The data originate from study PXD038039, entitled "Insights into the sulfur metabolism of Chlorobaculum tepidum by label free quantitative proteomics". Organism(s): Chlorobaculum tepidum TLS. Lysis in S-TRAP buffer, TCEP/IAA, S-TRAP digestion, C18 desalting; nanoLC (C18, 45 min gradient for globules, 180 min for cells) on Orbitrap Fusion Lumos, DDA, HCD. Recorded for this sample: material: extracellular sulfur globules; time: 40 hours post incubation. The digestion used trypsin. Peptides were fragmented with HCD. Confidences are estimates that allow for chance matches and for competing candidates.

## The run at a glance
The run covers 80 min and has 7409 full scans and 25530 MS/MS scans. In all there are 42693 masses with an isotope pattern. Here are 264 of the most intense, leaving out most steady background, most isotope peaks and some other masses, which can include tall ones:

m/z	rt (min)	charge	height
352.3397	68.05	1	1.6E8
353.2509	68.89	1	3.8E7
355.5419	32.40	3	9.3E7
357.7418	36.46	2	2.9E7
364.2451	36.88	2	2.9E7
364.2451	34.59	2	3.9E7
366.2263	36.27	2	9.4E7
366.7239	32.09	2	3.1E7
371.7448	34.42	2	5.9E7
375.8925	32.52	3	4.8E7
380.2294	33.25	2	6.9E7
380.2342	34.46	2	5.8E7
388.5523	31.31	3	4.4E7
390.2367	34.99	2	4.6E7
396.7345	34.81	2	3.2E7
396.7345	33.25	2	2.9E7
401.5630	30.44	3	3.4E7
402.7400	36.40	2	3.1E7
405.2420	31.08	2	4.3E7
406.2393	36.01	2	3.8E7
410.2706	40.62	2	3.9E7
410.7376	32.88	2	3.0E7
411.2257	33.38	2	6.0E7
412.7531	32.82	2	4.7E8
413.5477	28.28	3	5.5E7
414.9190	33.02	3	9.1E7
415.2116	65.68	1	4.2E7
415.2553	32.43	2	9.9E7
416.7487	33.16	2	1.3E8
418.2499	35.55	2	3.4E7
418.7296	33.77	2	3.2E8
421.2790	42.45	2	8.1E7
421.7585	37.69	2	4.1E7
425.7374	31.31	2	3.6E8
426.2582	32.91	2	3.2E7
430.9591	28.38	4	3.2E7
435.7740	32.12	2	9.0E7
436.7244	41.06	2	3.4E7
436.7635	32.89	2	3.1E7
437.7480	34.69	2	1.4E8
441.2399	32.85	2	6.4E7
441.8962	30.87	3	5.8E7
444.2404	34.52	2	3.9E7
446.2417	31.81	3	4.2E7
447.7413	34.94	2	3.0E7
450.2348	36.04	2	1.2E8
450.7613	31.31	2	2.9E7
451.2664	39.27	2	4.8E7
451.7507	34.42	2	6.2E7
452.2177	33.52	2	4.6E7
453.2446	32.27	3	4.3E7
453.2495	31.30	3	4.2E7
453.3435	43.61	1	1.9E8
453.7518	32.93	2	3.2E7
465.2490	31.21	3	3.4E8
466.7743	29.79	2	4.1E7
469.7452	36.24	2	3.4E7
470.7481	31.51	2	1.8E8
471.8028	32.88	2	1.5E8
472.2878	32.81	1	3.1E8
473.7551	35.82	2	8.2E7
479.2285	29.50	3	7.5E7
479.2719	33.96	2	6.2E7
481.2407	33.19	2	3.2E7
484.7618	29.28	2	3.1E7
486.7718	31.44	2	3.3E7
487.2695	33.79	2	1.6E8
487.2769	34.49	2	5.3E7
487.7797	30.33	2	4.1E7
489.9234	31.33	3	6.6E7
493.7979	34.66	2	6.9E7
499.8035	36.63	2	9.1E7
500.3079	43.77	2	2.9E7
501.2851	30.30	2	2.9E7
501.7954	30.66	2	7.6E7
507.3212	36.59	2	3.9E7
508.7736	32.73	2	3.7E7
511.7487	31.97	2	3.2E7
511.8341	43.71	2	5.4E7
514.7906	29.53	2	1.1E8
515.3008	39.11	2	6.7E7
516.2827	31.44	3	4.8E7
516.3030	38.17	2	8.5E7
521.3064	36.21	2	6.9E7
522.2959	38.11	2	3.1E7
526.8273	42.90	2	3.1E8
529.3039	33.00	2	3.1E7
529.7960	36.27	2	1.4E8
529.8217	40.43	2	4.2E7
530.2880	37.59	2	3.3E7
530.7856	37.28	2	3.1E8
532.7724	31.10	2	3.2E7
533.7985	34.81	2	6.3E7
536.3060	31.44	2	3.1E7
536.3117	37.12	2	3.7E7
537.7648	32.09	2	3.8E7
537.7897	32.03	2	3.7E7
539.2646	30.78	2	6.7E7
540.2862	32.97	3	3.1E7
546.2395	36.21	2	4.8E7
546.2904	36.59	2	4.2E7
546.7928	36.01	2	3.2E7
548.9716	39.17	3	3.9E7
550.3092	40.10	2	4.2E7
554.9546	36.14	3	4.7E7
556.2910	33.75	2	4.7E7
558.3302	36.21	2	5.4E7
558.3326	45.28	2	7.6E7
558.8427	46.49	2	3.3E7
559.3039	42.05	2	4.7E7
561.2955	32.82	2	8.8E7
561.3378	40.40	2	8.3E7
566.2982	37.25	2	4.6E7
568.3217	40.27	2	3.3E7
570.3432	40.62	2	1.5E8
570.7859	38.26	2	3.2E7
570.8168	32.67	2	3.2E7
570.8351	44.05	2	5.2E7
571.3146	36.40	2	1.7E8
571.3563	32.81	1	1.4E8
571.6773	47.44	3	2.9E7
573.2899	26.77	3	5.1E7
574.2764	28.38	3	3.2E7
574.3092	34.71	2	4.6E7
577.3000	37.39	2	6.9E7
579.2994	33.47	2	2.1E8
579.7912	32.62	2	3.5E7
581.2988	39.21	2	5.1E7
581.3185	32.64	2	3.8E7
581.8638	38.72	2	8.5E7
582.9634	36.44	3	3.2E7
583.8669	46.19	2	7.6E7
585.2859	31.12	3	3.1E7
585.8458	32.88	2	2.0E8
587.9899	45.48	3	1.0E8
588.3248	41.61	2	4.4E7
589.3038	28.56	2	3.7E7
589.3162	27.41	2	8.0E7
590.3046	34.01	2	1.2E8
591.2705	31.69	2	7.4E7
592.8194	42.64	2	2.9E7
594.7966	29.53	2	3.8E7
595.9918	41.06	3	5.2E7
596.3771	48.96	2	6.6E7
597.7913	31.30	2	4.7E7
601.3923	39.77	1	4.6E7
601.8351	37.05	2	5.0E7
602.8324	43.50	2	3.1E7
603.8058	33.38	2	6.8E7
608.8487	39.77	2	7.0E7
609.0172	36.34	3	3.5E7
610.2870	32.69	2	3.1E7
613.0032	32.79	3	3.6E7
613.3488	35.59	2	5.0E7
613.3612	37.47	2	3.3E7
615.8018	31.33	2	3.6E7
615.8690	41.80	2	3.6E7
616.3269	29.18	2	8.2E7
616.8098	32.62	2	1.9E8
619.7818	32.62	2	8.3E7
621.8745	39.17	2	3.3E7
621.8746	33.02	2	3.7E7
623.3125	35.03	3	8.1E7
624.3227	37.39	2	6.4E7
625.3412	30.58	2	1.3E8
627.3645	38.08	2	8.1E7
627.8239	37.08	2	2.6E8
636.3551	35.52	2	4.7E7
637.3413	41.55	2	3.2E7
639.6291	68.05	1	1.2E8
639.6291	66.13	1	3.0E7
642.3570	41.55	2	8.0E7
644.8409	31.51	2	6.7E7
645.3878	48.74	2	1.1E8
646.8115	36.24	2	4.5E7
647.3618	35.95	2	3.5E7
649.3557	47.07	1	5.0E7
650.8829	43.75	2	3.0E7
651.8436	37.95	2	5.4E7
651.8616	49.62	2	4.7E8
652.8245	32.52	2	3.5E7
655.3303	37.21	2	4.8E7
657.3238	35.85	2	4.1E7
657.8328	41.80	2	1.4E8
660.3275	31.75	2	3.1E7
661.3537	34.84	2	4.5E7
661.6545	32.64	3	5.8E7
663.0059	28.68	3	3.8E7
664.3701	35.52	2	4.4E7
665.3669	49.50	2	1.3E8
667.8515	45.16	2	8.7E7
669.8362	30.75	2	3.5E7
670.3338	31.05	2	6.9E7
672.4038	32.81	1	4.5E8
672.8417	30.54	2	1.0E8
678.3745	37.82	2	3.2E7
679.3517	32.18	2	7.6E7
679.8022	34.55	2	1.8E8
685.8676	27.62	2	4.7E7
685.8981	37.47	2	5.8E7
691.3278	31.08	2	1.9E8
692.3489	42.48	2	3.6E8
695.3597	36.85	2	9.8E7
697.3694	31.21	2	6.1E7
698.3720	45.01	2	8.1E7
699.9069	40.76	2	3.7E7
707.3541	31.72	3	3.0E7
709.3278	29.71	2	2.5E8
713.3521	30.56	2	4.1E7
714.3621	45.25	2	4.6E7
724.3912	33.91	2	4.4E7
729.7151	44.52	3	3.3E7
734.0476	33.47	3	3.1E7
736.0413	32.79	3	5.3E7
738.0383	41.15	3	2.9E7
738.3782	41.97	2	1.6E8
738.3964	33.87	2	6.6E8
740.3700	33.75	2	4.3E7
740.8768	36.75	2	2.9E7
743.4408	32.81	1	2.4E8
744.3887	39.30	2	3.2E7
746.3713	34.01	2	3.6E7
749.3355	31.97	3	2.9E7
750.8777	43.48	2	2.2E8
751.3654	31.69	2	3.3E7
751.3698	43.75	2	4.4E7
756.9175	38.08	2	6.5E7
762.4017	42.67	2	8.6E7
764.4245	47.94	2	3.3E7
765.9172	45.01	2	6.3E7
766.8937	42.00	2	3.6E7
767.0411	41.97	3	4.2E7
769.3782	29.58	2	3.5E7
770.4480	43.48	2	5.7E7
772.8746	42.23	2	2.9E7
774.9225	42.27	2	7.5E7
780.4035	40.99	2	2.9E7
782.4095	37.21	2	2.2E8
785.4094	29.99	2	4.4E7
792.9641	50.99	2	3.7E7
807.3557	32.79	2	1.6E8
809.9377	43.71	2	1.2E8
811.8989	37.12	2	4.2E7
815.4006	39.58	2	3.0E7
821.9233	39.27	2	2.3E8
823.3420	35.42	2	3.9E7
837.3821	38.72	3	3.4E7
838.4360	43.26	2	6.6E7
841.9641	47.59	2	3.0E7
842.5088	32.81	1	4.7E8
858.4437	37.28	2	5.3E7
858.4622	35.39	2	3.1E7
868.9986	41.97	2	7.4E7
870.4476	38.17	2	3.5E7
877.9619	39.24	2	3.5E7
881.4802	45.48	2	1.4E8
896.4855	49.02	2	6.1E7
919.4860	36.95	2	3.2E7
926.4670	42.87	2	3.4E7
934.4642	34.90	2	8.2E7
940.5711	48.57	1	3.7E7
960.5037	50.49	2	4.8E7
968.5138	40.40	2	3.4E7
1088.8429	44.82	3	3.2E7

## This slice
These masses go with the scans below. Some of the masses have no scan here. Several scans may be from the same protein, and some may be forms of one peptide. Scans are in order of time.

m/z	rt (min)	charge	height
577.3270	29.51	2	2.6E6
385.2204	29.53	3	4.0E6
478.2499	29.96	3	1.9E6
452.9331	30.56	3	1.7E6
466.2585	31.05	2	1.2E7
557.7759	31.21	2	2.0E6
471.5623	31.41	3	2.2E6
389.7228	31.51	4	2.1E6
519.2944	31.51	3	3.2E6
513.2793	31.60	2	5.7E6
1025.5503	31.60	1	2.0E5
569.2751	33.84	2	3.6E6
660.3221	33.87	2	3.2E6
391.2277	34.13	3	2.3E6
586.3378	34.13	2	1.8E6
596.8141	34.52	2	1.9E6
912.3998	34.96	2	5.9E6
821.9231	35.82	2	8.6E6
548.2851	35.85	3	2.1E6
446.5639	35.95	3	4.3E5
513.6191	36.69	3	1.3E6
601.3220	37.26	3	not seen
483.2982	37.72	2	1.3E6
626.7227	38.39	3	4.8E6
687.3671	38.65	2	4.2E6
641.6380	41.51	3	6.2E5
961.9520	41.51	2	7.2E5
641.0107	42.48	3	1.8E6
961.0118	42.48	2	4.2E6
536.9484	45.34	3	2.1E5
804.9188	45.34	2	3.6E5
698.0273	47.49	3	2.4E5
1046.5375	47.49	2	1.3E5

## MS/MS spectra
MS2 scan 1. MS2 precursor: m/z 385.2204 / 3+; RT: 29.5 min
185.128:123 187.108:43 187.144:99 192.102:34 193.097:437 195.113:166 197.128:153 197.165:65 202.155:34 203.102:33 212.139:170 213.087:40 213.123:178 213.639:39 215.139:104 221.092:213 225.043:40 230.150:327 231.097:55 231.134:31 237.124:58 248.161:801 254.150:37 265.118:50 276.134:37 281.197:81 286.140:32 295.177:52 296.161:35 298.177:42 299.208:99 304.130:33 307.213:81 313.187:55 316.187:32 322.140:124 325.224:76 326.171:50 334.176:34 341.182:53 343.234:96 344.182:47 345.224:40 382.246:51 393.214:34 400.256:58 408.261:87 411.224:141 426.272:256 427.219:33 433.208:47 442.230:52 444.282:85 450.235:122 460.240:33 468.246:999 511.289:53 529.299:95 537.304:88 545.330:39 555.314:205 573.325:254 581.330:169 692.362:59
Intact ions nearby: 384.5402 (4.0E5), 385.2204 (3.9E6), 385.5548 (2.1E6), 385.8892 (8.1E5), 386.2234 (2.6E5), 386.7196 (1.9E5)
Assigned peaks: 187.144 = int. TI-CO, 193.097 = int. GY-CO, 197.128 = int. TI-H2O, 202.155 = a2, 203.102 = int. TE-CO, 212.139 = b2-H2O, 213.087 = int. TE-H2O, 213.123 = b2-NH3, 213.639 = b4-H2O++, 215.139 = int. TI, 221.092 = int. GY, 230.150 = b2, 231.097 = int. TE, 231.134 = y2-NH3, 237.124 = int. YT-CO, 248.161 = y2, 265.118 = int. YT, 298.177 = int. TIT-H2O, 304.130 = int. GYT-H2O, 316.187 = int. TIT, 322.140 = int. GYT, 325.224 = b3-H2O, 326.171 = int. ITE-H2O, 334.176 = int. IGY, 343.234 = b3, 344.182 = int. ITE, 393.214 = y3-H2O, 411.224 = y3, 426.272 = b4-H2O, 444.282 = b4, 450.235 = y4-H2O, 468.246 = y4, 545.330 = a5, 555.314 = b5-H2O, 573.325 = b5, 581.330 = y5, 692.362 = y6-H2O
Best candidate: KTITEIGYTK
Confidence in the match: firm
Source protein: S-adenosylmethionine synthase (metK, Q8KEG7)

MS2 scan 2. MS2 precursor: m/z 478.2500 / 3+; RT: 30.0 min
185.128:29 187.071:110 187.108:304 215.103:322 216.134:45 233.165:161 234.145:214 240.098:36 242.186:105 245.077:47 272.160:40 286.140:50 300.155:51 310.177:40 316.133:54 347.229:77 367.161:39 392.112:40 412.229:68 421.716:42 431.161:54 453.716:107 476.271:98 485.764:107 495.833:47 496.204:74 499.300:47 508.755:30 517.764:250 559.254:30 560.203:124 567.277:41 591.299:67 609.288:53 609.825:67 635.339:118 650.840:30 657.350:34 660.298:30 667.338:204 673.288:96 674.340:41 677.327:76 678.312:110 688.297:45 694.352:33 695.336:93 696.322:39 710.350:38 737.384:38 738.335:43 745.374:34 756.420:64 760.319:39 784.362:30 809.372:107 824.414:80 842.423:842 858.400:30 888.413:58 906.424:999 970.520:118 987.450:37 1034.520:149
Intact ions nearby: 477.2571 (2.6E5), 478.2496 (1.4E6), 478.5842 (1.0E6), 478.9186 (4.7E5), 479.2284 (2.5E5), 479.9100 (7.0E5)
Assigned peaks: 185.128 = int. AI, 187.071 = int. DA, 187.108 = a2, 215.103 = b2, 216.134 = y2-H2O, 234.145 = y2, 242.186 = int. IK, 245.077 = int. DE, 286.140 = b3, 300.155 = int. DAI, 316.133 = int. PAM[Oxidation], 347.229 = y3, 392.112 = int. M[Oxidation]DE, 421.716 = y8-CH4SO++, 431.161 = int. PAM[Oxidation]D, 453.716 = y8++, 476.271 = y4, 485.764 = y9-CH4SO++, 508.755 = y9-H2O++, 517.764 = y9++, 560.203 = int. PAM[Oxidation]DE, 591.299 = y5, 609.825 = y11++, 635.339 = y12-CH4SO++, 667.338 = y12++, 673.288 = int. PAM[Oxidation]DEL, 674.340 = y6-CH4SO, 738.335 = y6, 745.374 = y7-CH4SO, 809.372 = y7, 842.423 = y8-CH4SO, 888.413 = y8-H2O, 906.424 = y8, 970.520 = y9-CH4SO, 1034.520 = y9
Best candidate: VDAIKPAM[Oxidation]DELSK
Confidence in the match: firm
Source protein: Chaperone protein DnaK (dnaK, Q8KEP3)

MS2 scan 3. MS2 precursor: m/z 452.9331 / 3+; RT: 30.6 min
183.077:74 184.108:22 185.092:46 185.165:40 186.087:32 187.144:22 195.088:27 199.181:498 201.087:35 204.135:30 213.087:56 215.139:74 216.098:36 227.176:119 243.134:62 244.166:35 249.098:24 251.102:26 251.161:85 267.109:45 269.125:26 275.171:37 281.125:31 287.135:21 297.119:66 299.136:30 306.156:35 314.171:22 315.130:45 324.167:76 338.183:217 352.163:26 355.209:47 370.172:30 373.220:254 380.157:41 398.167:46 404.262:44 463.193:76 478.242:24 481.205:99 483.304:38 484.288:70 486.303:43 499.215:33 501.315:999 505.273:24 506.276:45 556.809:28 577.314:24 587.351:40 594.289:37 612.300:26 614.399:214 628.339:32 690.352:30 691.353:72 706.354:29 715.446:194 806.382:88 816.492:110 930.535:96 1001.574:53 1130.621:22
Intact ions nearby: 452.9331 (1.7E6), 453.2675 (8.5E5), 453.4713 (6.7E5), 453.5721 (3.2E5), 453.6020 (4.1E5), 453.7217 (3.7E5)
Assigned peaks: 183.077 = int. EA-H2O, 186.087 = int. AN, 187.144 = int. TI-CO, 199.181 = a2, 201.087 = int. EA, 215.139 = int. TI, 216.098 = int. NT, 227.176 = b2, 243.134 = int. IE, 251.161 = y4++, 269.125 = int. ANT-H2O, 287.135 = int. ANT, 297.119 = int. EAN-H2O, 314.171 = int. IEA, 315.130 = int. EAN, 355.209 = int. PTR, 404.262 = y3, 483.304 = y4-H2O, 484.288 = y4-NH3, 501.315 = y4, 556.809 = y10-H2O++, 614.399 = y5, 715.446 = y6, 816.492 = y7, 930.535 = y8, 1001.574 = y9, 1130.621 = y10
Best candidate: LIEANTTIPTRK
Confidence in the match: firm
Source protein: Chaperone protein DnaK (dnaK, Q8KEP3)

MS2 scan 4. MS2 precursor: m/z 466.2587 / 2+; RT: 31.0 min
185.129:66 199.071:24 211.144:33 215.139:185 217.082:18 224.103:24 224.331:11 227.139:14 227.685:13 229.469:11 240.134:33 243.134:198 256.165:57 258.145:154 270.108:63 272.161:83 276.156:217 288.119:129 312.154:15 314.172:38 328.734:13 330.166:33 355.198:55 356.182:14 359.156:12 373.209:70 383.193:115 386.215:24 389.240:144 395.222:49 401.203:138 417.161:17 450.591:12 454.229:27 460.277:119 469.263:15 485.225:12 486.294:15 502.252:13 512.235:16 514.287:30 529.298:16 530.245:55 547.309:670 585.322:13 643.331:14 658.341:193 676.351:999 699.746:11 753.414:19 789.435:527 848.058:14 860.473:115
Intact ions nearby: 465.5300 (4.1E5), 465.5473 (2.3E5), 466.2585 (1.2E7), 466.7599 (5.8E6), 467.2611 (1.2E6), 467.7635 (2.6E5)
Assigned peaks: 185.129 = int. AI, 199.071 = int. ES-H2O, 215.139 = int. IE-CO, 217.082 = int. ES, 243.134 = int. IE, 256.165 = b3, 258.145 = y2-H2O, 270.108 = int. ESA-H2O, 272.161 = int. SAL, 276.156 = y2, 288.119 = int. ESA, 314.172 = int. AIE, 330.166 = y6-NH3++, 386.215 = y7-H2O++, 389.240 = y3, 395.222 = y7++, 401.203 = int. AIES, 454.229 = b5-H2O, 460.277 = y4, 529.298 = y5-H2O, 547.309 = y5, 658.341 = y6-H2O, 676.351 = y6, 789.435 = y7, 860.473 = y8
Best candidate: AAIESALEK
Confidence in the match: firm
Source protein: Chaperone protein DnaK (dnaK, Q8KEP3)

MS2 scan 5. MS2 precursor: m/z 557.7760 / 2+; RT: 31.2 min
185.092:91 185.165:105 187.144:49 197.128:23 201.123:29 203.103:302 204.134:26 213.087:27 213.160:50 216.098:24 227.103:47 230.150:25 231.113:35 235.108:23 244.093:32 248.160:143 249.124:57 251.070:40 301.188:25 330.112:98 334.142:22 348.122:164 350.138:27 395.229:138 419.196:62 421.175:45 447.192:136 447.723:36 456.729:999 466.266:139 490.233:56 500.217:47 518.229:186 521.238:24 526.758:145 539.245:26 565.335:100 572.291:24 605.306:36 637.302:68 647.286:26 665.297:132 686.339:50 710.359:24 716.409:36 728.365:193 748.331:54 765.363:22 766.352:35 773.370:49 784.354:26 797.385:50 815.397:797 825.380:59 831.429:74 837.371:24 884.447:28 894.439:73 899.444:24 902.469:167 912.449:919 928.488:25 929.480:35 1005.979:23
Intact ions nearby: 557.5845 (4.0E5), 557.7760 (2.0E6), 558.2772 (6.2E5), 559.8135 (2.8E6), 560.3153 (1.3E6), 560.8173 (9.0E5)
Assigned peaks: 185.092 = b2-H2O, 203.103 = b2, 230.150 = y2-H2O, 231.113 = int. FT-H2O, 248.160 = y2, 249.124 = int. FT, 251.070 = int. SM[Dioxidation], 330.112 = int. PSM[Dioxidation]-H2O, 334.142 = int. M[Dioxidation]VA, 348.122 = int. PSM[Dioxidation], 350.138 = int. SM[Dioxidation]V, 395.229 = y3, 421.175 = int. SM[Dioxidation]VA, 447.192 = int. PSM[Dioxidation]V, 447.723 = y8-H2O++, 456.729 = y8++, 466.266 = y4, 518.229 = int. PSM[Dioxidation]VA, 565.335 = y5, 665.297 = int. PSM[Dioxidation]VAF, 710.359 = y6-H2O, 728.365 = y6, 797.385 = y7-H2O, 815.397 = y7, 894.439 = y8-H2O, 912.449 = y8
Best candidate: TTPSM[Dioxidation]VAFTK
Confidence in the match: good
Source protein: Chaperone protein DnaK (dnaK, Q8KEP3)

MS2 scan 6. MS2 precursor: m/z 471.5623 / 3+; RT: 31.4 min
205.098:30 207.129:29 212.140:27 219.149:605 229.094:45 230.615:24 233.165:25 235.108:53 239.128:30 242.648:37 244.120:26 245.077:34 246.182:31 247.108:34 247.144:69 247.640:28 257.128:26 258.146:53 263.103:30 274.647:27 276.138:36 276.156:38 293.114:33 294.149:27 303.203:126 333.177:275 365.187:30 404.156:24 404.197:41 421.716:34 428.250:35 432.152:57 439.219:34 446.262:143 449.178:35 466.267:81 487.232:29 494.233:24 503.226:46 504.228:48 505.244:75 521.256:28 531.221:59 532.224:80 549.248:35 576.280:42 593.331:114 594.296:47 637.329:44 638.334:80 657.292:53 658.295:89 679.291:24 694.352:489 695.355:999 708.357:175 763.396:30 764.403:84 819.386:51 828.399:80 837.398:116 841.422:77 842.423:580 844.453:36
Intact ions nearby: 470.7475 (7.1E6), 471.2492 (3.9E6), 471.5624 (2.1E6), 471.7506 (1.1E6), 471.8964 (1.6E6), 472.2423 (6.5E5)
Assigned peaks: 212.140 = b2-CH4SO, 244.120 = b4-H2O++, 258.146 = y2-H2O, 276.138 = b2, 276.156 = y2, 333.177 = y3, 404.197 = b3, 428.250 = y4-H2O, 446.262 = y4, 487.232 = b4-H2O, 505.244 = b4, 576.280 = b5, 593.331 = y5, 708.357 = y6, 819.386 = y7-H2O, 837.398 = y7
Best candidate: M[Oxidation]KQTAEDFLGEK
Confidence in the match: firm
Source protein: Chaperone protein DnaK (dnaK, Q8KEP3)
Probable co-eluting peptide: VFGGNYGVK (2+, m/z 470.75): 246.182 = y2, 247.144 = b2, 303.203 = y3, 466.267 = y4, 637.329 = y6, 694.352 = y7, 841.422 = y8

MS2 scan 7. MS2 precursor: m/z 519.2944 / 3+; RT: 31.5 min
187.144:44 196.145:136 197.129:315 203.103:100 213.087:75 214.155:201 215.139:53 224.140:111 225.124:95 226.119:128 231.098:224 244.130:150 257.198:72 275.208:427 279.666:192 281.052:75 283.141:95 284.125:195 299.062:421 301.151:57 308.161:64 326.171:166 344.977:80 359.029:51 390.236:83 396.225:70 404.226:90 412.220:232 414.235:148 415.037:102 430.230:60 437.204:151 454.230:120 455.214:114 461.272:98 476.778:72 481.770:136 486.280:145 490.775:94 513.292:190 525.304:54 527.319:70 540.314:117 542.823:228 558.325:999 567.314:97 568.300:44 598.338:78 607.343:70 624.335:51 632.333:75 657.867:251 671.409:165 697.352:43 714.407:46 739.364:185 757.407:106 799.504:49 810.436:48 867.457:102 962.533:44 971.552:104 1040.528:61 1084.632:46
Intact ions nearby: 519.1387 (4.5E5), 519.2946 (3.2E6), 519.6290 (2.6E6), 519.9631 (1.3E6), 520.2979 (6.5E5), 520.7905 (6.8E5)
Assigned peaks: 187.144 = int. LT-CO, 197.129 = int. LT-H2O, 203.103 = int. TE-CO, 213.087 = int. TE-H2O, 214.155 = a2, 215.139 = int. LT, 224.140 = b2-H2O, 225.124 = b2-NH3, 231.098 = int. TE, 244.130 = int. DK, 257.198 = y2-H2O, 275.208 = y2, 279.666 = y5++, 284.125 = int. PAD, 301.151 = int. GDK, 326.171 = b3-NH3, 390.236 = y3, 412.220 = int. PADK, 414.235 = int. LGDK, 454.230 = b4-H2O, 455.214 = b4-NH3, 461.272 = y4, 486.280 = y9++, 490.775 = b9-H2O++, 513.292 = precursor-H2O+++, 540.314 = y5-H2O, 542.823 = y10++, 558.325 = y5, 567.314 = b5-H2O, 568.300 = b5-NH3, 598.338 = y11-H2O++, 607.343 = y11++, 624.335 = b6-H2O, 632.333 = b12-H2O++, 657.867 = y12++, 671.409 = y6, 714.407 = y13++, 739.364 = b7-H2O, 799.504 = y7, 867.457 = b8-H2O, 971.552 = y9, 1084.632 = y10
Best candidate: QLTELGDKLPADKK
Confidence in the match: firm
Source protein: Chaperone protein DnaK (dnaK, Q8KEP3)

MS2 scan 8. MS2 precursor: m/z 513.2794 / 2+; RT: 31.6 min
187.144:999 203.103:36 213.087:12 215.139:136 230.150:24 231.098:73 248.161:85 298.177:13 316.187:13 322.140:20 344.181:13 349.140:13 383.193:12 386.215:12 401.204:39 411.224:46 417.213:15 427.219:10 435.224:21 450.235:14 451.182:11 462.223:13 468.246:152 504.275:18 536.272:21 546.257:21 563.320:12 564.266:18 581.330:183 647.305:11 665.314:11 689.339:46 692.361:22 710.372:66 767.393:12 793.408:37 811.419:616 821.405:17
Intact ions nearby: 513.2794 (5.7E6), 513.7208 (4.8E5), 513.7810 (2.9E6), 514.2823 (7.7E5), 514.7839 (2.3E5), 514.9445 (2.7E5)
Compared with scan 1, the neutral mass is about 128.10 Da lighter. The peaks in common include that scan's y2, y3, y4 and y5. Shifted by that mass: scan 1's b3 to 215.139 (b2 here), b4 to 316.187 (b3 here).
Assigned peaks: 187.144 = a2, 203.103 = int. TE-CO, 213.087 = int. TE-H2O, 215.139 = b2, 230.150 = y2-H2O, 231.098 = int. TE, 248.161 = y2, 298.177 = b3-H2O, 316.187 = b3, 322.140 = int. GYT, 344.181 = int. ITE, 401.204 = int. TEIG, 411.224 = y3, 427.219 = b4-H2O, 435.224 = int. IGYT, 450.235 = y4-H2O, 468.246 = y4, 504.275 = precursor-H2O++, 563.320 = y5-H2O, 581.330 = y5, 692.361 = y6-H2O, 710.372 = y6, 793.408 = y7-H2O, 811.419 = y7
Best candidate: TITEIGYTK
Confidence in the match: firm
Source protein: S-adenosylmethionine synthase (metK, Q8KEG7)

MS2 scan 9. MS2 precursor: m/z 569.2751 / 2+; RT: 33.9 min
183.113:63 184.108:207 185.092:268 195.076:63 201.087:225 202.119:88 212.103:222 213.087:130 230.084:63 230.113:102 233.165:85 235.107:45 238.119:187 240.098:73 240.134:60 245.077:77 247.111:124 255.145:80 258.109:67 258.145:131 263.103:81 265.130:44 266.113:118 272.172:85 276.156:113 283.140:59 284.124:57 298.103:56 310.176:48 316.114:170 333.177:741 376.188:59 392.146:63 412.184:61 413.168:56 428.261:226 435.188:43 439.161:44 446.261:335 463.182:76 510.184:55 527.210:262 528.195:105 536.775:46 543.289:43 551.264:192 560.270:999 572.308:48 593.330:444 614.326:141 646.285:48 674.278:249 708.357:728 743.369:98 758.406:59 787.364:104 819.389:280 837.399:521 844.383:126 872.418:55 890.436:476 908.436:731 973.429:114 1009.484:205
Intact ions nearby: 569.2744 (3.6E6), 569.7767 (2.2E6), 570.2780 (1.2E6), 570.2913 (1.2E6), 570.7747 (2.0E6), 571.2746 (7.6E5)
Relative to scan 6, the neutral mass is about 275.13 Da lighter. Shared peaks include scan 6's y2, y3, y4, y5, y6 and y7. Moved by the same mass: that scan's b4 to 230.113 (b2 here).
Assigned peaks: 201.087 = int. AE, 202.119 = a2, 212.103 = b2-H2O, 213.087 = b2-NH3, 230.113 = b2, 235.107 = int. DF-CO, 245.077 = int. ED, 258.145 = y2-H2O, 263.103 = int. DF, 276.156 = y2, 283.140 = b3-H2O, 284.124 = b3-NH3, 298.103 = int. AED-H2O, 316.114 = int. AED, 333.177 = y3, 376.188 = int. DFL, 392.146 = int. EDF, 412.184 = b4-H2O, 413.168 = b4-NH3, 446.261 = y4, 463.182 = int. AEDF, 527.210 = b5-H2O, 528.195 = b5-NH3, 560.270 = precursor-H2O++, 593.330 = y5, 674.278 = b6-H2O, 708.357 = y6, 787.364 = b7-H2O, 819.389 = y7-H2O, 837.399 = y7, 844.383 = b8-H2O, 908.436 = y8, 973.429 = b9-H2O, 1009.484 = y9
Best candidate: QTAEDFLGEK
Confidence in the match: firm
Source protein: Chaperone protein DnaK (dnaK, Q8KEP3)
Probable co-eluting peptide: VM[Oxidation]FEADGVPR (2+, m/z 568.77): 247.111 = b2, 272.172 = y2, 428.261 = y4, 543.289 = y5, 614.326 = y6, 743.369 = y7, 890.436 = y8

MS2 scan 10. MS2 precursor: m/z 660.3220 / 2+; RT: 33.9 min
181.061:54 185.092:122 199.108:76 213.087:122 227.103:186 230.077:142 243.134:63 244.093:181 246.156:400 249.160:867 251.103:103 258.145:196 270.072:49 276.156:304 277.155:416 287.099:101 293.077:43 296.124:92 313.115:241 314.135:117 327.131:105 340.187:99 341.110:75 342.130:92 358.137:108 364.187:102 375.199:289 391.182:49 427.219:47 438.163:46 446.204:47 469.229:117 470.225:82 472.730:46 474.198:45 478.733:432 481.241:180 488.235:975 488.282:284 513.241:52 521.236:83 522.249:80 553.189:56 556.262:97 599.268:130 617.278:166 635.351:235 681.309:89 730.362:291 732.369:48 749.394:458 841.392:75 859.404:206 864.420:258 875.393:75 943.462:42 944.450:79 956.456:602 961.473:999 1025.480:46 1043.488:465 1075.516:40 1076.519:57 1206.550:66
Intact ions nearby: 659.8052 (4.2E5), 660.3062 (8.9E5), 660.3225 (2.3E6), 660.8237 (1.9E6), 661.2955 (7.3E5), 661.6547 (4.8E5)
Assigned peaks: 185.092 = int. SP, 199.108 = int. PE-CO, 213.087 = int. PD, 227.103 = int. PE, 243.134 = int. EL, 249.160 = a2, 251.103 = int. YS, 258.145 = y2-H2O, 276.156 = y2, 277.155 = b2, 296.124 = int. SPE-H2O, 314.135 = int. SPE, 340.187 = int. PEL, 342.130 = int. EPD, 364.187 = b3, 391.182 = y3, 427.219 = int. SPEL, 469.229 = int. PELE, 470.225 = y4-H2O, 478.733 = y8++, 488.235 = y4, 513.241 = y9-H2O++, 522.249 = y9++, 599.268 = y5-H2O, 617.278 = y5, 681.309 = int. PELEPD, 730.362 = y6, 841.392 = y7-H2O, 859.404 = y7, 956.456 = y8, 1025.480 = y9-H2O, 1043.488 = y9, 1206.550 = y10
Best candidate: LYSPELEPDEK
Confidence in the match: firm
Source protein: Lipoprotein, putative (CT0872, Q8KE20)
Probable co-eluting peptide: AGDNPDNFIEAR (2+, m/z 659.80): 244.093 = b3, 246.156 = y2, 358.137 = b4, 375.199 = y3, 488.282 = y4, 635.351 = y5, 749.394 = y6, 864.420 = y7, 961.473 = y8, 1075.516 = y9

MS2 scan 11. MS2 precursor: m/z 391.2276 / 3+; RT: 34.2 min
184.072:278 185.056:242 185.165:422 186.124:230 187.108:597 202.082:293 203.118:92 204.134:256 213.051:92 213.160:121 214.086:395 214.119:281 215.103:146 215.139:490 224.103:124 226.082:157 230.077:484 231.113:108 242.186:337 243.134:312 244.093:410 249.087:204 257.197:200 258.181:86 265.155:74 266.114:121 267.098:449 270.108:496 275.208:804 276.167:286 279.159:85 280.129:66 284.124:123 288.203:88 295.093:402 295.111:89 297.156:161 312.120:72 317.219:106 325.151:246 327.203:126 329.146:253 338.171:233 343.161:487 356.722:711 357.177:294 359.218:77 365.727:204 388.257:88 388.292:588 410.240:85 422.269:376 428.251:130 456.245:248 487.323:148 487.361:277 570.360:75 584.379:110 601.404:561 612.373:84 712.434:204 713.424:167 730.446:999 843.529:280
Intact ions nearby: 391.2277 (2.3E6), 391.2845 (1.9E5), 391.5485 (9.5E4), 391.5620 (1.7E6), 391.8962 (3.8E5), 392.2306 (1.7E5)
Assigned peaks: 202.082 = a2, 213.051 = b2-NH3, 230.077 = b2, 257.197 = y2-H2O, 258.181 = y2-NH3, 275.208 = y2, 312.120 = b3-NH3, 325.151 = int. ENV-H2O, 327.203 = int. NVI, 329.146 = b3, 343.161 = int. ENV, 356.722 = y6-H2O++, 357.177 = int. IEN, 365.727 = y6++, 388.292 = y3, 422.269 = y7++, 456.245 = int. VIEN, 487.361 = y4, 584.379 = y5-NH3, 601.404 = y5, 712.434 = y6-H2O, 713.424 = y6-NH3, 730.446 = y6, 843.529 = y7
Best candidate: NDVIENVIKK
Confidence in the match: firm
Source protein: S-adenosylmethionine synthase (metK, Q8KEG7)

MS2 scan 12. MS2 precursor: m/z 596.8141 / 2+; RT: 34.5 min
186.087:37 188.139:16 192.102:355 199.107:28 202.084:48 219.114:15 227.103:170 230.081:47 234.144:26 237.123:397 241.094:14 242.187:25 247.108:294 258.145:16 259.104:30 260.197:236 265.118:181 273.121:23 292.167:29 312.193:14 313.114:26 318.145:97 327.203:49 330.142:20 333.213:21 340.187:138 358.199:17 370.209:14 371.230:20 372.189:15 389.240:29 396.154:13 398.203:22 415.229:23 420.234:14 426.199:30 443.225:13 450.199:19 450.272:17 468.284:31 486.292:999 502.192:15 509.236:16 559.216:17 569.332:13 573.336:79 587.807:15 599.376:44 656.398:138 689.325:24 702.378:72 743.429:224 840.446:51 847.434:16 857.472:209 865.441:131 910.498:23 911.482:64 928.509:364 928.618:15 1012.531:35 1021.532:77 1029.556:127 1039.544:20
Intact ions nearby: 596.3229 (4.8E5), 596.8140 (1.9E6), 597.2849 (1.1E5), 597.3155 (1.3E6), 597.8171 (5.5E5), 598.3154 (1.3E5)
Assigned peaks: 186.087 = int. AN, 199.107 = int. PE-CO, 202.084 = int. NS, 227.103 = int. PE, 237.123 = a2, 241.094 = int. NSG-H2O, 242.187 = y2-H2O, 247.108 = b2-H2O, 258.145 = int. SGI, 259.104 = int. NSG, 260.197 = y2, 265.118 = b2, 273.121 = int. ANS, 318.145 = b3-H2O, 330.142 = int. ANSG, 340.187 = int. IPE, 371.230 = y3-H2O, 372.189 = int. NSGI, 389.240 = y3, 420.234 = y8-H2O++, 450.199 = b4, 468.284 = y4-H2O, 486.292 = y4, 587.807 = precursor-H2O++, 599.376 = y5, 656.398 = y6, 689.325 = b7-H2O, 743.429 = y7, 840.446 = y8-NH3, 857.472 = y8, 910.498 = y9-H2O, 911.482 = y9-NH3, 928.509 = y9, 1012.531 = y10-NH3, 1029.556 = y10
Best candidate: YTANSGIPELK
Confidence in the match: firm
Source protein: Aspartate/prephenate aminotransferase (CT0966, Q8KDS8)

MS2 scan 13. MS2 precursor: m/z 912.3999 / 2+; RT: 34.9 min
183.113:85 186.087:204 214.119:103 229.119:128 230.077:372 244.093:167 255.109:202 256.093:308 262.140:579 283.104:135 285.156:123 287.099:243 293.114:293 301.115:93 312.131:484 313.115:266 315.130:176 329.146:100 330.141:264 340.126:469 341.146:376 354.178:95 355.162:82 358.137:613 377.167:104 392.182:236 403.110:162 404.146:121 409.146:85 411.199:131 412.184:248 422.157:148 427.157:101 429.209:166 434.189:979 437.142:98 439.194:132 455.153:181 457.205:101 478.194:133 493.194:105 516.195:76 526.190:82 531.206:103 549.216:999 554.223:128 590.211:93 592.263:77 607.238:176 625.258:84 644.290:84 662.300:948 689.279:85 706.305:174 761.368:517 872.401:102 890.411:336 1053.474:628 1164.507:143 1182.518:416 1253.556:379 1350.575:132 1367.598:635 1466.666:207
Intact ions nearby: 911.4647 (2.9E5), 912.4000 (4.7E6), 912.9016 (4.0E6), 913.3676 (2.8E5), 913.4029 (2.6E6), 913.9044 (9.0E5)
Assigned peaks: 186.087 = int. NA, 214.119 = int. VN, 229.119 = int. EV, 230.077 = b3, 244.093 = int. DGA, 262.140 = y2, 285.156 = int. AVN, 287.099 = b4, 293.114 = int. EY, 301.115 = int. GDGA, 315.130 = int. NAE, 330.141 = a5, 340.126 = b5-H2O, 358.137 = b5, 377.167 = y3, 392.182 = int. YEV, 403.110 = int. DGDD, 404.146 = int. EYE-H2O, 422.157 = int. EYE, 429.209 = a6, 434.189 = y4, 439.194 = b6-H2O, 457.205 = b6, 478.194 = int. NAEY, 493.194 = int. AEYE, 531.206 = y5-H2O, 549.216 = y5, 554.223 = b7-NH3, 625.258 = b8-NH3, 644.290 = y6-H2O, 662.300 = y6, 761.368 = y7, 872.401 = y8-H2O, 890.411 = y8, 1053.474 = y9, 1164.507 = y10-H2O, 1182.518 = y10, 1253.556 = y11, 1350.575 = y12-NH3, 1367.598 = y12, 1466.666 = y13
Best candidate: GGDGAVNAEYEVIDGDDK
Confidence in the match: firm
Source protein: Chaperone protein DnaK (dnaK, Q8KEP3)

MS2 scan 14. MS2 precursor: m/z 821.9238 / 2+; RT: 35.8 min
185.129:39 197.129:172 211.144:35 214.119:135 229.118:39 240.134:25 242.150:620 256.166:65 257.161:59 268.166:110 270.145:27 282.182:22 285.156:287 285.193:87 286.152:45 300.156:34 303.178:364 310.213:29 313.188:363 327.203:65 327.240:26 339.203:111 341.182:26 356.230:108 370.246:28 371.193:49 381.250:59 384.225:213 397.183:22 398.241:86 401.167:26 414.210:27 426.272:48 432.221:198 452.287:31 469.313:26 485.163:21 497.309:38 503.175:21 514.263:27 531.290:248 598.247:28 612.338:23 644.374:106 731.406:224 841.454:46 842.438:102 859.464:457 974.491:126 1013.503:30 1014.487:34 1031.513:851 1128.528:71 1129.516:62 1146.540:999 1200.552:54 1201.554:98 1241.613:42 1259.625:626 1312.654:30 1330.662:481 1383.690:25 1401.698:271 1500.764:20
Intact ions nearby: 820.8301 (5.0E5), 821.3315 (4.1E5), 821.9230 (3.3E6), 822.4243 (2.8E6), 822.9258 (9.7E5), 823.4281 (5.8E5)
Assigned peaks: 185.129 = int. AL, 229.118 = int. LD, 242.150 = b3, 256.166 = int. AAL, 285.193 = a4, 286.152 = y2-NH3, 300.156 = int. ALD, 303.178 = y2, 313.188 = b4, 356.230 = a5, 371.193 = int. AALD, 384.225 = b5, 401.167 = int. LDGD, 414.210 = y3-H2O, 432.221 = y3, 469.313 = a6, 497.309 = b6, 514.263 = y4-NH3, 531.290 = y4, 612.338 = b7, 644.374 = y5, 731.406 = y6, 841.454 = y7-H2O, 842.438 = y7-NH3, 859.464 = y7, 974.491 = y8, 1013.503 = y9-H2O, 1014.487 = y9-NH3, 1031.513 = y9, 1128.528 = y10-H2O, 1129.516 = y10-NH3, 1146.540 = y10, 1241.613 = y11-H2O, 1259.625 = y11, 1312.654 = y12-H2O, 1330.662 = y12, 1383.690 = y13-H2O, 1401.698 = y13, 1500.764 = y14
Best candidate: AAVAALDGDQSIVEQR
Confidence in the match: firm
Source protein: Aspartate/prephenate aminotransferase (CT0966, Q8KDS8)

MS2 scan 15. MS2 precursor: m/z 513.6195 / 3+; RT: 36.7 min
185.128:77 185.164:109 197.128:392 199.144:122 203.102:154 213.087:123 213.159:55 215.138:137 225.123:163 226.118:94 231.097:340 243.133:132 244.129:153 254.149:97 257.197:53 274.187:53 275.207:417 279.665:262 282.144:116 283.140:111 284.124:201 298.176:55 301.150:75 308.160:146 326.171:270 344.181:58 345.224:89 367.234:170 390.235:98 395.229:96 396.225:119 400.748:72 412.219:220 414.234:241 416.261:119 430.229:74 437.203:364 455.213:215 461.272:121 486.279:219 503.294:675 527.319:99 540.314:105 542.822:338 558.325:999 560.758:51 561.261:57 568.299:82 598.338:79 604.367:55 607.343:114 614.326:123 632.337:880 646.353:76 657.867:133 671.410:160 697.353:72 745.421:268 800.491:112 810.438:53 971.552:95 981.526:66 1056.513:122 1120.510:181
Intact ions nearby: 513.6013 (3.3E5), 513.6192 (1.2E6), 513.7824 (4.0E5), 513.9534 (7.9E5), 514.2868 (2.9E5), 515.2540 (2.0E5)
Against scan 7, the neutral mass is about 17.02 Da lighter. Recurring here: that scan's y5, y5++, y6, y9, y9++, y10++, y11++ and y12++.
Assigned peaks: 197.128 = a2, 203.102 = int. TE-CO, 213.087 = int. TE-H2O, 215.138 = int. LT, 225.123 = b2, 231.097 = int. TE, 243.133 = int. EL, 244.129 = int. DK, 257.197 = y2-H2O, 275.207 = y2, 279.665 = y5++, 284.124 = int. PAD, 298.176 = a3, 301.150 = int. GDK, 308.160 = b3-H2O, 326.171 = b3, 344.181 = int. LTE, 390.235 = y3, 412.219 = int. PADK, 414.234 = int. LGDK, 437.203 = b4-H2O, 455.213 = b4, 461.272 = y4, 486.279 = y9++, 540.314 = y5-H2O, 542.822 = y10++, 558.325 = y5, 568.299 = b5, 598.338 = y11-H2O++, 607.343 = y11++, 657.867 = y12++, 671.410 = y6, 971.552 = y9, 981.526 = b9
Best candidate: [Gln->pyro-Glu]-QLTELGDKLPADKK
Confidence in the match: firm
Source protein: Chaperone protein DnaK (dnaK, Q8KEP3)

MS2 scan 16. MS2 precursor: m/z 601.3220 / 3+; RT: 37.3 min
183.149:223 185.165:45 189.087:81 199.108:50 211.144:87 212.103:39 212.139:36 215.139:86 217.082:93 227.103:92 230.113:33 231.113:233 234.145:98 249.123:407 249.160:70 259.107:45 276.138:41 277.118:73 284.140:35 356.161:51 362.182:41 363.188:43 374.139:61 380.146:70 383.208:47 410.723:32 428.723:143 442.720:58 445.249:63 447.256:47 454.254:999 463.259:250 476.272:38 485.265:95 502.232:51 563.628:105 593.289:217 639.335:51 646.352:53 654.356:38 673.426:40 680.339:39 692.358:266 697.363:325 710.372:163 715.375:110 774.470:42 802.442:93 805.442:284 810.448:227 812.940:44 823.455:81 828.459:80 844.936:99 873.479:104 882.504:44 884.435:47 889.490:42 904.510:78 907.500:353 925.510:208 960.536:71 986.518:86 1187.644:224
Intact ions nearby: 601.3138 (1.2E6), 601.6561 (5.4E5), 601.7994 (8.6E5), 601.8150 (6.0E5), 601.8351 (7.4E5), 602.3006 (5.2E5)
Assigned peaks: 183.149 = a2, 211.144 = b2, 234.145 = y2, 374.139 = int. PEM[Oxidation], 383.208 = int. PWV, 502.232 = int. PEM[Oxidation]K, 563.628 = y15+++, 593.289 = y6, 692.358 = y7, 697.363 = b12-NH3++, 805.442 = y8, 812.940 = y15-CH4SO++, 844.936 = y15++, 904.510 = y9, 1187.644 = y11
Best candidate: IPEM[Oxidation]KPWVIVSNGTSK
Confidence in the match: firm
Source protein: Aspartate/prephenate aminotransferase (CT0966, Q8KDS8)

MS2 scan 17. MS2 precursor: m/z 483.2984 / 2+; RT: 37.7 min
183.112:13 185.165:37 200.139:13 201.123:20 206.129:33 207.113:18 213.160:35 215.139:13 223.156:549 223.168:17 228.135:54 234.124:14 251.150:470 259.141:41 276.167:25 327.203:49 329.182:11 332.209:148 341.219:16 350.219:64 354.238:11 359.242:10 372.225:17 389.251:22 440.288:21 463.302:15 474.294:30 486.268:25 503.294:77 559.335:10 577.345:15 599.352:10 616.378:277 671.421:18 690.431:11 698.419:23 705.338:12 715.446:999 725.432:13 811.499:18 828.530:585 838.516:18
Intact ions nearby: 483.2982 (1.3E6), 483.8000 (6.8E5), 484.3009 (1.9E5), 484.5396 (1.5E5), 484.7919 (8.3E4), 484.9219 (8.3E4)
Assigned peaks: 185.165 = int. LV-CO, 200.139 = int. IN-CO, 213.160 = int. LV, 215.139 = int. LT, 223.156 = a2, 228.135 = int. IN, 251.150 = b2, 259.141 = y2-NH3, 276.167 = y2, 327.203 = int. VIN, 329.182 = int. NLT, 332.209 = b3-H2O, 341.219 = int. INL, 350.219 = b3, 372.225 = y3-NH3, 389.251 = y3, 440.288 = int. LVIN, 463.302 = b4, 474.294 = precursor-H2O++, 486.268 = y4-NH3, 503.294 = y4, 559.335 = b5-H2O, 577.345 = b5, 599.352 = y5-NH3, 616.378 = y5, 690.431 = b6, 698.419 = y6-NH3, 715.446 = y6, 811.499 = y7-NH3, 828.530 = y7
Best candidate: HLVINLTR
Confidence in the match: firm
Source protein: Chaperone protein DnaK (dnaK, Q8KEP3)

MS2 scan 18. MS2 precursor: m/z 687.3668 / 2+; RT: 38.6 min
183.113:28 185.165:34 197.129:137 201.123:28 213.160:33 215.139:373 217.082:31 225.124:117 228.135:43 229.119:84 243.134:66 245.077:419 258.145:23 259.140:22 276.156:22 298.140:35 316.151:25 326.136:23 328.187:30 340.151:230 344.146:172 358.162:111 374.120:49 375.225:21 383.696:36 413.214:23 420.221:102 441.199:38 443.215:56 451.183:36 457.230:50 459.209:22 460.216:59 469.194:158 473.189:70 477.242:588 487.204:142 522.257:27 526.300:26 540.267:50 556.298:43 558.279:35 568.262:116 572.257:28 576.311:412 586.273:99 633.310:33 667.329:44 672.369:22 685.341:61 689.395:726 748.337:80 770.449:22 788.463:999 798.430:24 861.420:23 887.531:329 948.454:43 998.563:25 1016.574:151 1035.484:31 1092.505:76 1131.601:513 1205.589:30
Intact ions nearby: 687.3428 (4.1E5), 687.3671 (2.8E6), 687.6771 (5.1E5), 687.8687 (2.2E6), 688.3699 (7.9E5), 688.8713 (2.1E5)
Assigned peaks: 185.165 = int. VL-CO, 201.123 = int. ID-CO, 213.160 = int. VL, 215.139 = a2, 217.082 = int. DE-CO, 225.124 = b2-H2O, 229.119 = int. ID, 243.134 = b2, 245.077 = int. DE, 259.140 = y2-NH3, 326.136 = int. DEV-H2O, 328.187 = int. EVV, 340.151 = b3-H2O, 344.146 = int. DEV, 358.162 = b3, 420.221 = y4, 443.215 = int. DEVV, 457.230 = int. IDEV, 459.209 = a4, 460.216 = y5-NH3, 469.194 = b4-H2O, 477.242 = y5, 487.204 = b4, 558.279 = a5, 568.262 = b5-H2O, 576.311 = y6, 586.273 = b5, 667.329 = b6-H2O, 672.369 = y7-NH3, 685.341 = b6, 689.395 = y7, 770.449 = y8-H2O, 788.463 = y8, 798.430 = b7, 887.531 = y9, 998.563 = y10-H2O, 1016.574 = y10, 1131.601 = y11
Best candidate: EIDEVVLVGGSTR
Confidence in the match: firm
Source protein: Chaperone protein DnaK (dnaK, Q8KEP3)

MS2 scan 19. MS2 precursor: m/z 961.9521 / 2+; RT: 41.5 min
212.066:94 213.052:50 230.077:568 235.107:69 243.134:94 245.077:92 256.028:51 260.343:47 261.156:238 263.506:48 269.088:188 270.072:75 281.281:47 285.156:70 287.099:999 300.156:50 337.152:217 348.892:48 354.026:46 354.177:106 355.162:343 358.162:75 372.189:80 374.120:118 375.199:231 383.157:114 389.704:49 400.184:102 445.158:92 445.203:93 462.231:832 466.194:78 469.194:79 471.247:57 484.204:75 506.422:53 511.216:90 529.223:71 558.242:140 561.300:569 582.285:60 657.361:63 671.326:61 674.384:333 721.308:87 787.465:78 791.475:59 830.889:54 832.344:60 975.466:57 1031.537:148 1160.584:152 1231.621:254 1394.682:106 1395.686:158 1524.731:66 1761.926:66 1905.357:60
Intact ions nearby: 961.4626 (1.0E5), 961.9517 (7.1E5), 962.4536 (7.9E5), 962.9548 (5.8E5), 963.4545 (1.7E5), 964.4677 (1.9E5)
Assigned peaks: 212.066 = b2-H2O, 213.052 = b2-NH3, 230.077 = b2, 235.107 = int. YA, 243.134 = int. LE, 245.077 = int. ED, 261.156 = y3, 269.088 = b3-H2O, 270.072 = b3-NH3, 285.156 = int. NGL, 287.099 = b3, 300.156 = int. GLE, 358.162 = int. DEI, 372.189 = a4, 374.120 = int. EDE, 375.199 = y4, 383.157 = b4-NH3, 400.184 = b4, 445.158 = int. AEDE, 445.203 = y5-NH3, 462.231 = y5, 471.247 = int. DEII, 511.216 = b5-H2O, 529.223 = b5, 561.300 = y6, 657.361 = y7-NH3, 674.384 = y7, 787.465 = y8, 1031.537 = y10, 1160.584 = y11, 1231.621 = y12, 1394.682 = y13, 1395.686 = y13 M+1
Best candidate: DNGLEYAEDEIIVSNGGK
Confidence in the match: firm
Source protein: Aspartate/prephenate aminotransferase (CT0966, Q8KDS8)

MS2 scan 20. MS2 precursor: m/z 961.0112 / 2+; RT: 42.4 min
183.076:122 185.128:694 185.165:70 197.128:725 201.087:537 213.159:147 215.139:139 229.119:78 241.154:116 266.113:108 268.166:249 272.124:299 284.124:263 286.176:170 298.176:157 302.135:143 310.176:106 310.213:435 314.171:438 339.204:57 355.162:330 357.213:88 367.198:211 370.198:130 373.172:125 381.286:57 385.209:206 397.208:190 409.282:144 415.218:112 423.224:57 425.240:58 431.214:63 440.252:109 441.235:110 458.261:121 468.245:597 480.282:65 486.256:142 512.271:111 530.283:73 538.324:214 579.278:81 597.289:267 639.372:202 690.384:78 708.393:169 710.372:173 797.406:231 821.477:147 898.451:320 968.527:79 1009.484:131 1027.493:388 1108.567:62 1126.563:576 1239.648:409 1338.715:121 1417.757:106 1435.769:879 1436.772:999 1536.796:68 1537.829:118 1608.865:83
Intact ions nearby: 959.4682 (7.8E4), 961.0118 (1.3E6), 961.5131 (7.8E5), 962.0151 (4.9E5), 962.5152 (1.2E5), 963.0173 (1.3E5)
Assigned peaks: 183.076 = int. AE-H2O, 185.128 = b2, 185.165 = int. VI-CO, 197.128 = int. PV, 201.087 = int. AE, 213.159 = int. VI, 229.119 = int. VE, 272.124 = int. AEA, 284.124 = int. EAT-H2O, 286.176 = a3, 298.176 = int. TPV, 302.135 = int. EAT, 310.176 = y2, 310.213 = int. PVI, 314.171 = b3, 357.213 = a4, 367.198 = y3, 373.172 = int. AEAT, 385.209 = b4, 409.282 = int. PVIV, 431.214 = int. ETSI, 458.261 = a5, 468.245 = y4, 486.256 = b5, 538.324 = int. PVIVE, 579.278 = y5-H2O, 597.289 = y5, 639.372 = int. PVIVET, 710.372 = y6, 797.406 = y7, 898.451 = y8, 1009.484 = y9-H2O, 1027.493 = y9, 1126.563 = y10, 1239.648 = y11, 1338.715 = y12, 1417.757 = y13-H2O, 1435.769 = y13, 1436.772 = y13 M+1
Best candidate: LAEATPVIVETSIETGYK
Confidence in the match: firm
Source protein: Aspartate/prephenate aminotransferase (CT0966, Q8KDS8)

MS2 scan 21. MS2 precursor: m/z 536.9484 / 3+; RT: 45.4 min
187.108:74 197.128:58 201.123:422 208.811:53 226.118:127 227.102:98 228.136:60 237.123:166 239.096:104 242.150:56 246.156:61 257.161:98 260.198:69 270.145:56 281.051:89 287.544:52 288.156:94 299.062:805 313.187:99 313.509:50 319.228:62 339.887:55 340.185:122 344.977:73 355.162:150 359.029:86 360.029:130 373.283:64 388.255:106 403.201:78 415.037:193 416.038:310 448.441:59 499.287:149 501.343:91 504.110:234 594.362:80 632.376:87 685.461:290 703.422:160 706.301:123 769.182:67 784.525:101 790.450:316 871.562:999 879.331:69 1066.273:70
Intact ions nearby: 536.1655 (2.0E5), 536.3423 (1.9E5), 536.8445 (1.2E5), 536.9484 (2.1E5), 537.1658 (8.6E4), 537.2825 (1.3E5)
Assigned peaks: 237.123 = a2, 257.161 = y2-H2O, 388.255 = y3, 501.343 = y4, 632.376 = y5, 703.422 = y6, 706.301 = b6, 790.450 = y7
Best candidate: TYSPQEISAMILQK
Confidence in the match: good
Source protein: Chaperone protein DnaK (dnaK, Q8KEP3)

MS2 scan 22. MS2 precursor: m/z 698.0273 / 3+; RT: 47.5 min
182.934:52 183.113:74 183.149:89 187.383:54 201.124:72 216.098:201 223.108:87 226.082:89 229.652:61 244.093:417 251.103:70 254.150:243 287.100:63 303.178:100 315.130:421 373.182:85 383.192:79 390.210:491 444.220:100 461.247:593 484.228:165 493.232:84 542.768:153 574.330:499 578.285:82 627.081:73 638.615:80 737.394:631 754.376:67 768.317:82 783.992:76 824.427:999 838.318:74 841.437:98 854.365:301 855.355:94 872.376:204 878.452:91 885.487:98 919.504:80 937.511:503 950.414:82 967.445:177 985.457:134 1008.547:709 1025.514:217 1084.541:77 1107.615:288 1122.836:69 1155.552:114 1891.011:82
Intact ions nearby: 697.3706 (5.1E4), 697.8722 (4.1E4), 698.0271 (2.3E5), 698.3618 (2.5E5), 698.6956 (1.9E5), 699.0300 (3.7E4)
Assigned peaks: 183.113 = int. SI-H2O, 201.124 = int. SI, 216.098 = a2, 223.108 = int. SY-CO, 226.082 = b2-H2O, 244.093 = b2, 251.103 = int. SY, 287.100 = int. NDG, 303.178 = y2, 315.130 = b3, 373.182 = y3-NH3, 390.210 = y3, 444.220 = y4-NH3, 461.247 = y4, 574.330 = y5, 737.394 = y6, 768.317 = b8-NH3, 824.427 = y7, 854.365 = b9-H2O, 855.355 = b9-NH3, 872.376 = b9, 919.504 = y8-H2O, 937.511 = y8, 967.445 = b10-H2O, 985.457 = b10, 1008.547 = y9, 1107.615 = y10
Best candidate: NEALNDGASIVALSYIASQR
Confidence in the match: firm
Source protein: Enoyl-[acyl-carrier-protein] reductase [NADH] (fabI, Q8KFH6)

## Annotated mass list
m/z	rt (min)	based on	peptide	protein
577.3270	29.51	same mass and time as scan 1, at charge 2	KTITEIGYTK	metK
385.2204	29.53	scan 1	KTITEIGYTK	metK
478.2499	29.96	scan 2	VDAIKPAM[Oxidation]DELSK	dnaK
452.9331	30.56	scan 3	LIEANTTIPTRK	dnaK
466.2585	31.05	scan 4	AAIESALEK	dnaK
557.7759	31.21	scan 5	TTPSM[Dioxidation]VAFTK	dnaK
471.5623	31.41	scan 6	M[Oxidation]KQTAEDFLGEK	dnaK
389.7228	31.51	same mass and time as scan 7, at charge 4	QLTELGDKLPADKK	dnaK
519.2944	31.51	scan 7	QLTELGDKLPADKK	dnaK
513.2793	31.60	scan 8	TITEIGYTK	metK
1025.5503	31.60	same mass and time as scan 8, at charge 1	TITEIGYTK	metK
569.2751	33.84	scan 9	QTAEDFLGEK	dnaK
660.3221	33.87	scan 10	LYSPELEPDEK	Lipoprotein, putative (Q8KE20)
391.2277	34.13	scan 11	NDVIENVIKK	metK
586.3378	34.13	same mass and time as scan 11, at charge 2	NDVIENVIKK	metK
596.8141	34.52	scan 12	YTANSGIPELK	CT0966
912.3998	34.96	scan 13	GGDGAVNAEYEVIDGDDK	dnaK
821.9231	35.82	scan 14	AAVAALDGDQSIVEQR	CT0966
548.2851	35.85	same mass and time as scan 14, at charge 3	AAVAALDGDQSIVEQR	CT0966
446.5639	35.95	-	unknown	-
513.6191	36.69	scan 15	[Gln->pyro-Glu]-QLTELGDKLPADKK	dnaK
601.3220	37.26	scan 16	IPEM[Oxidation]KPWVIVSNGTSK	CT0966
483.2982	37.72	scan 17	HLVINLTR	dnaK
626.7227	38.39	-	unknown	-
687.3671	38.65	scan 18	EIDEVVLVGGSTR	dnaK
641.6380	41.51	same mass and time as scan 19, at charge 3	DNGLEYAEDEIIVSNGGK	CT0966
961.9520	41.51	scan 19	DNGLEYAEDEIIVSNGGK	CT0966
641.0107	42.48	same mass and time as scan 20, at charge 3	LAEATPVIVETSIETGYK	CT0966
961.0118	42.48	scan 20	LAEATPVIVETSIETGYK	CT0966
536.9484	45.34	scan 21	TYSPQEISAMILQK	dnaK
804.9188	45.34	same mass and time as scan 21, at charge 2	TYSPQEISAMILQK	dnaK
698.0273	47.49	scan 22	NEALNDGASIVALSYIASQR	fabI
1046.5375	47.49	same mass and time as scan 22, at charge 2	NEALNDGASIVALSYIASQR	fabI

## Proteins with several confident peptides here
- Scans 1, 8 and 11: 3 peptides of S-adenosylmethionine synthase (metK, Q8KEG7). These scans cover residues 73-82 and 217-226 of its 404 residues.
- Scans 2, 3, 4, 5, 6, 7, 9, 13, 15, 17, 18 and 21: 11 peptides of Chaperone protein DnaK (dnaK, Q8KEP3). These scans cover residues 35-44, 106-131, 288-295, 326-338, 404-415, 542-564, 574-586 and 616-633 of its 633 residues.
- Scans 12, 14, 16, 19 and 20: 5 peptides of Aspartate/prephenate aminotransferase (CT0966, Q8KDS8). These scans cover residues 70-80, 90-107, 140-157, 228-243 and 283-298 of its 400 residues.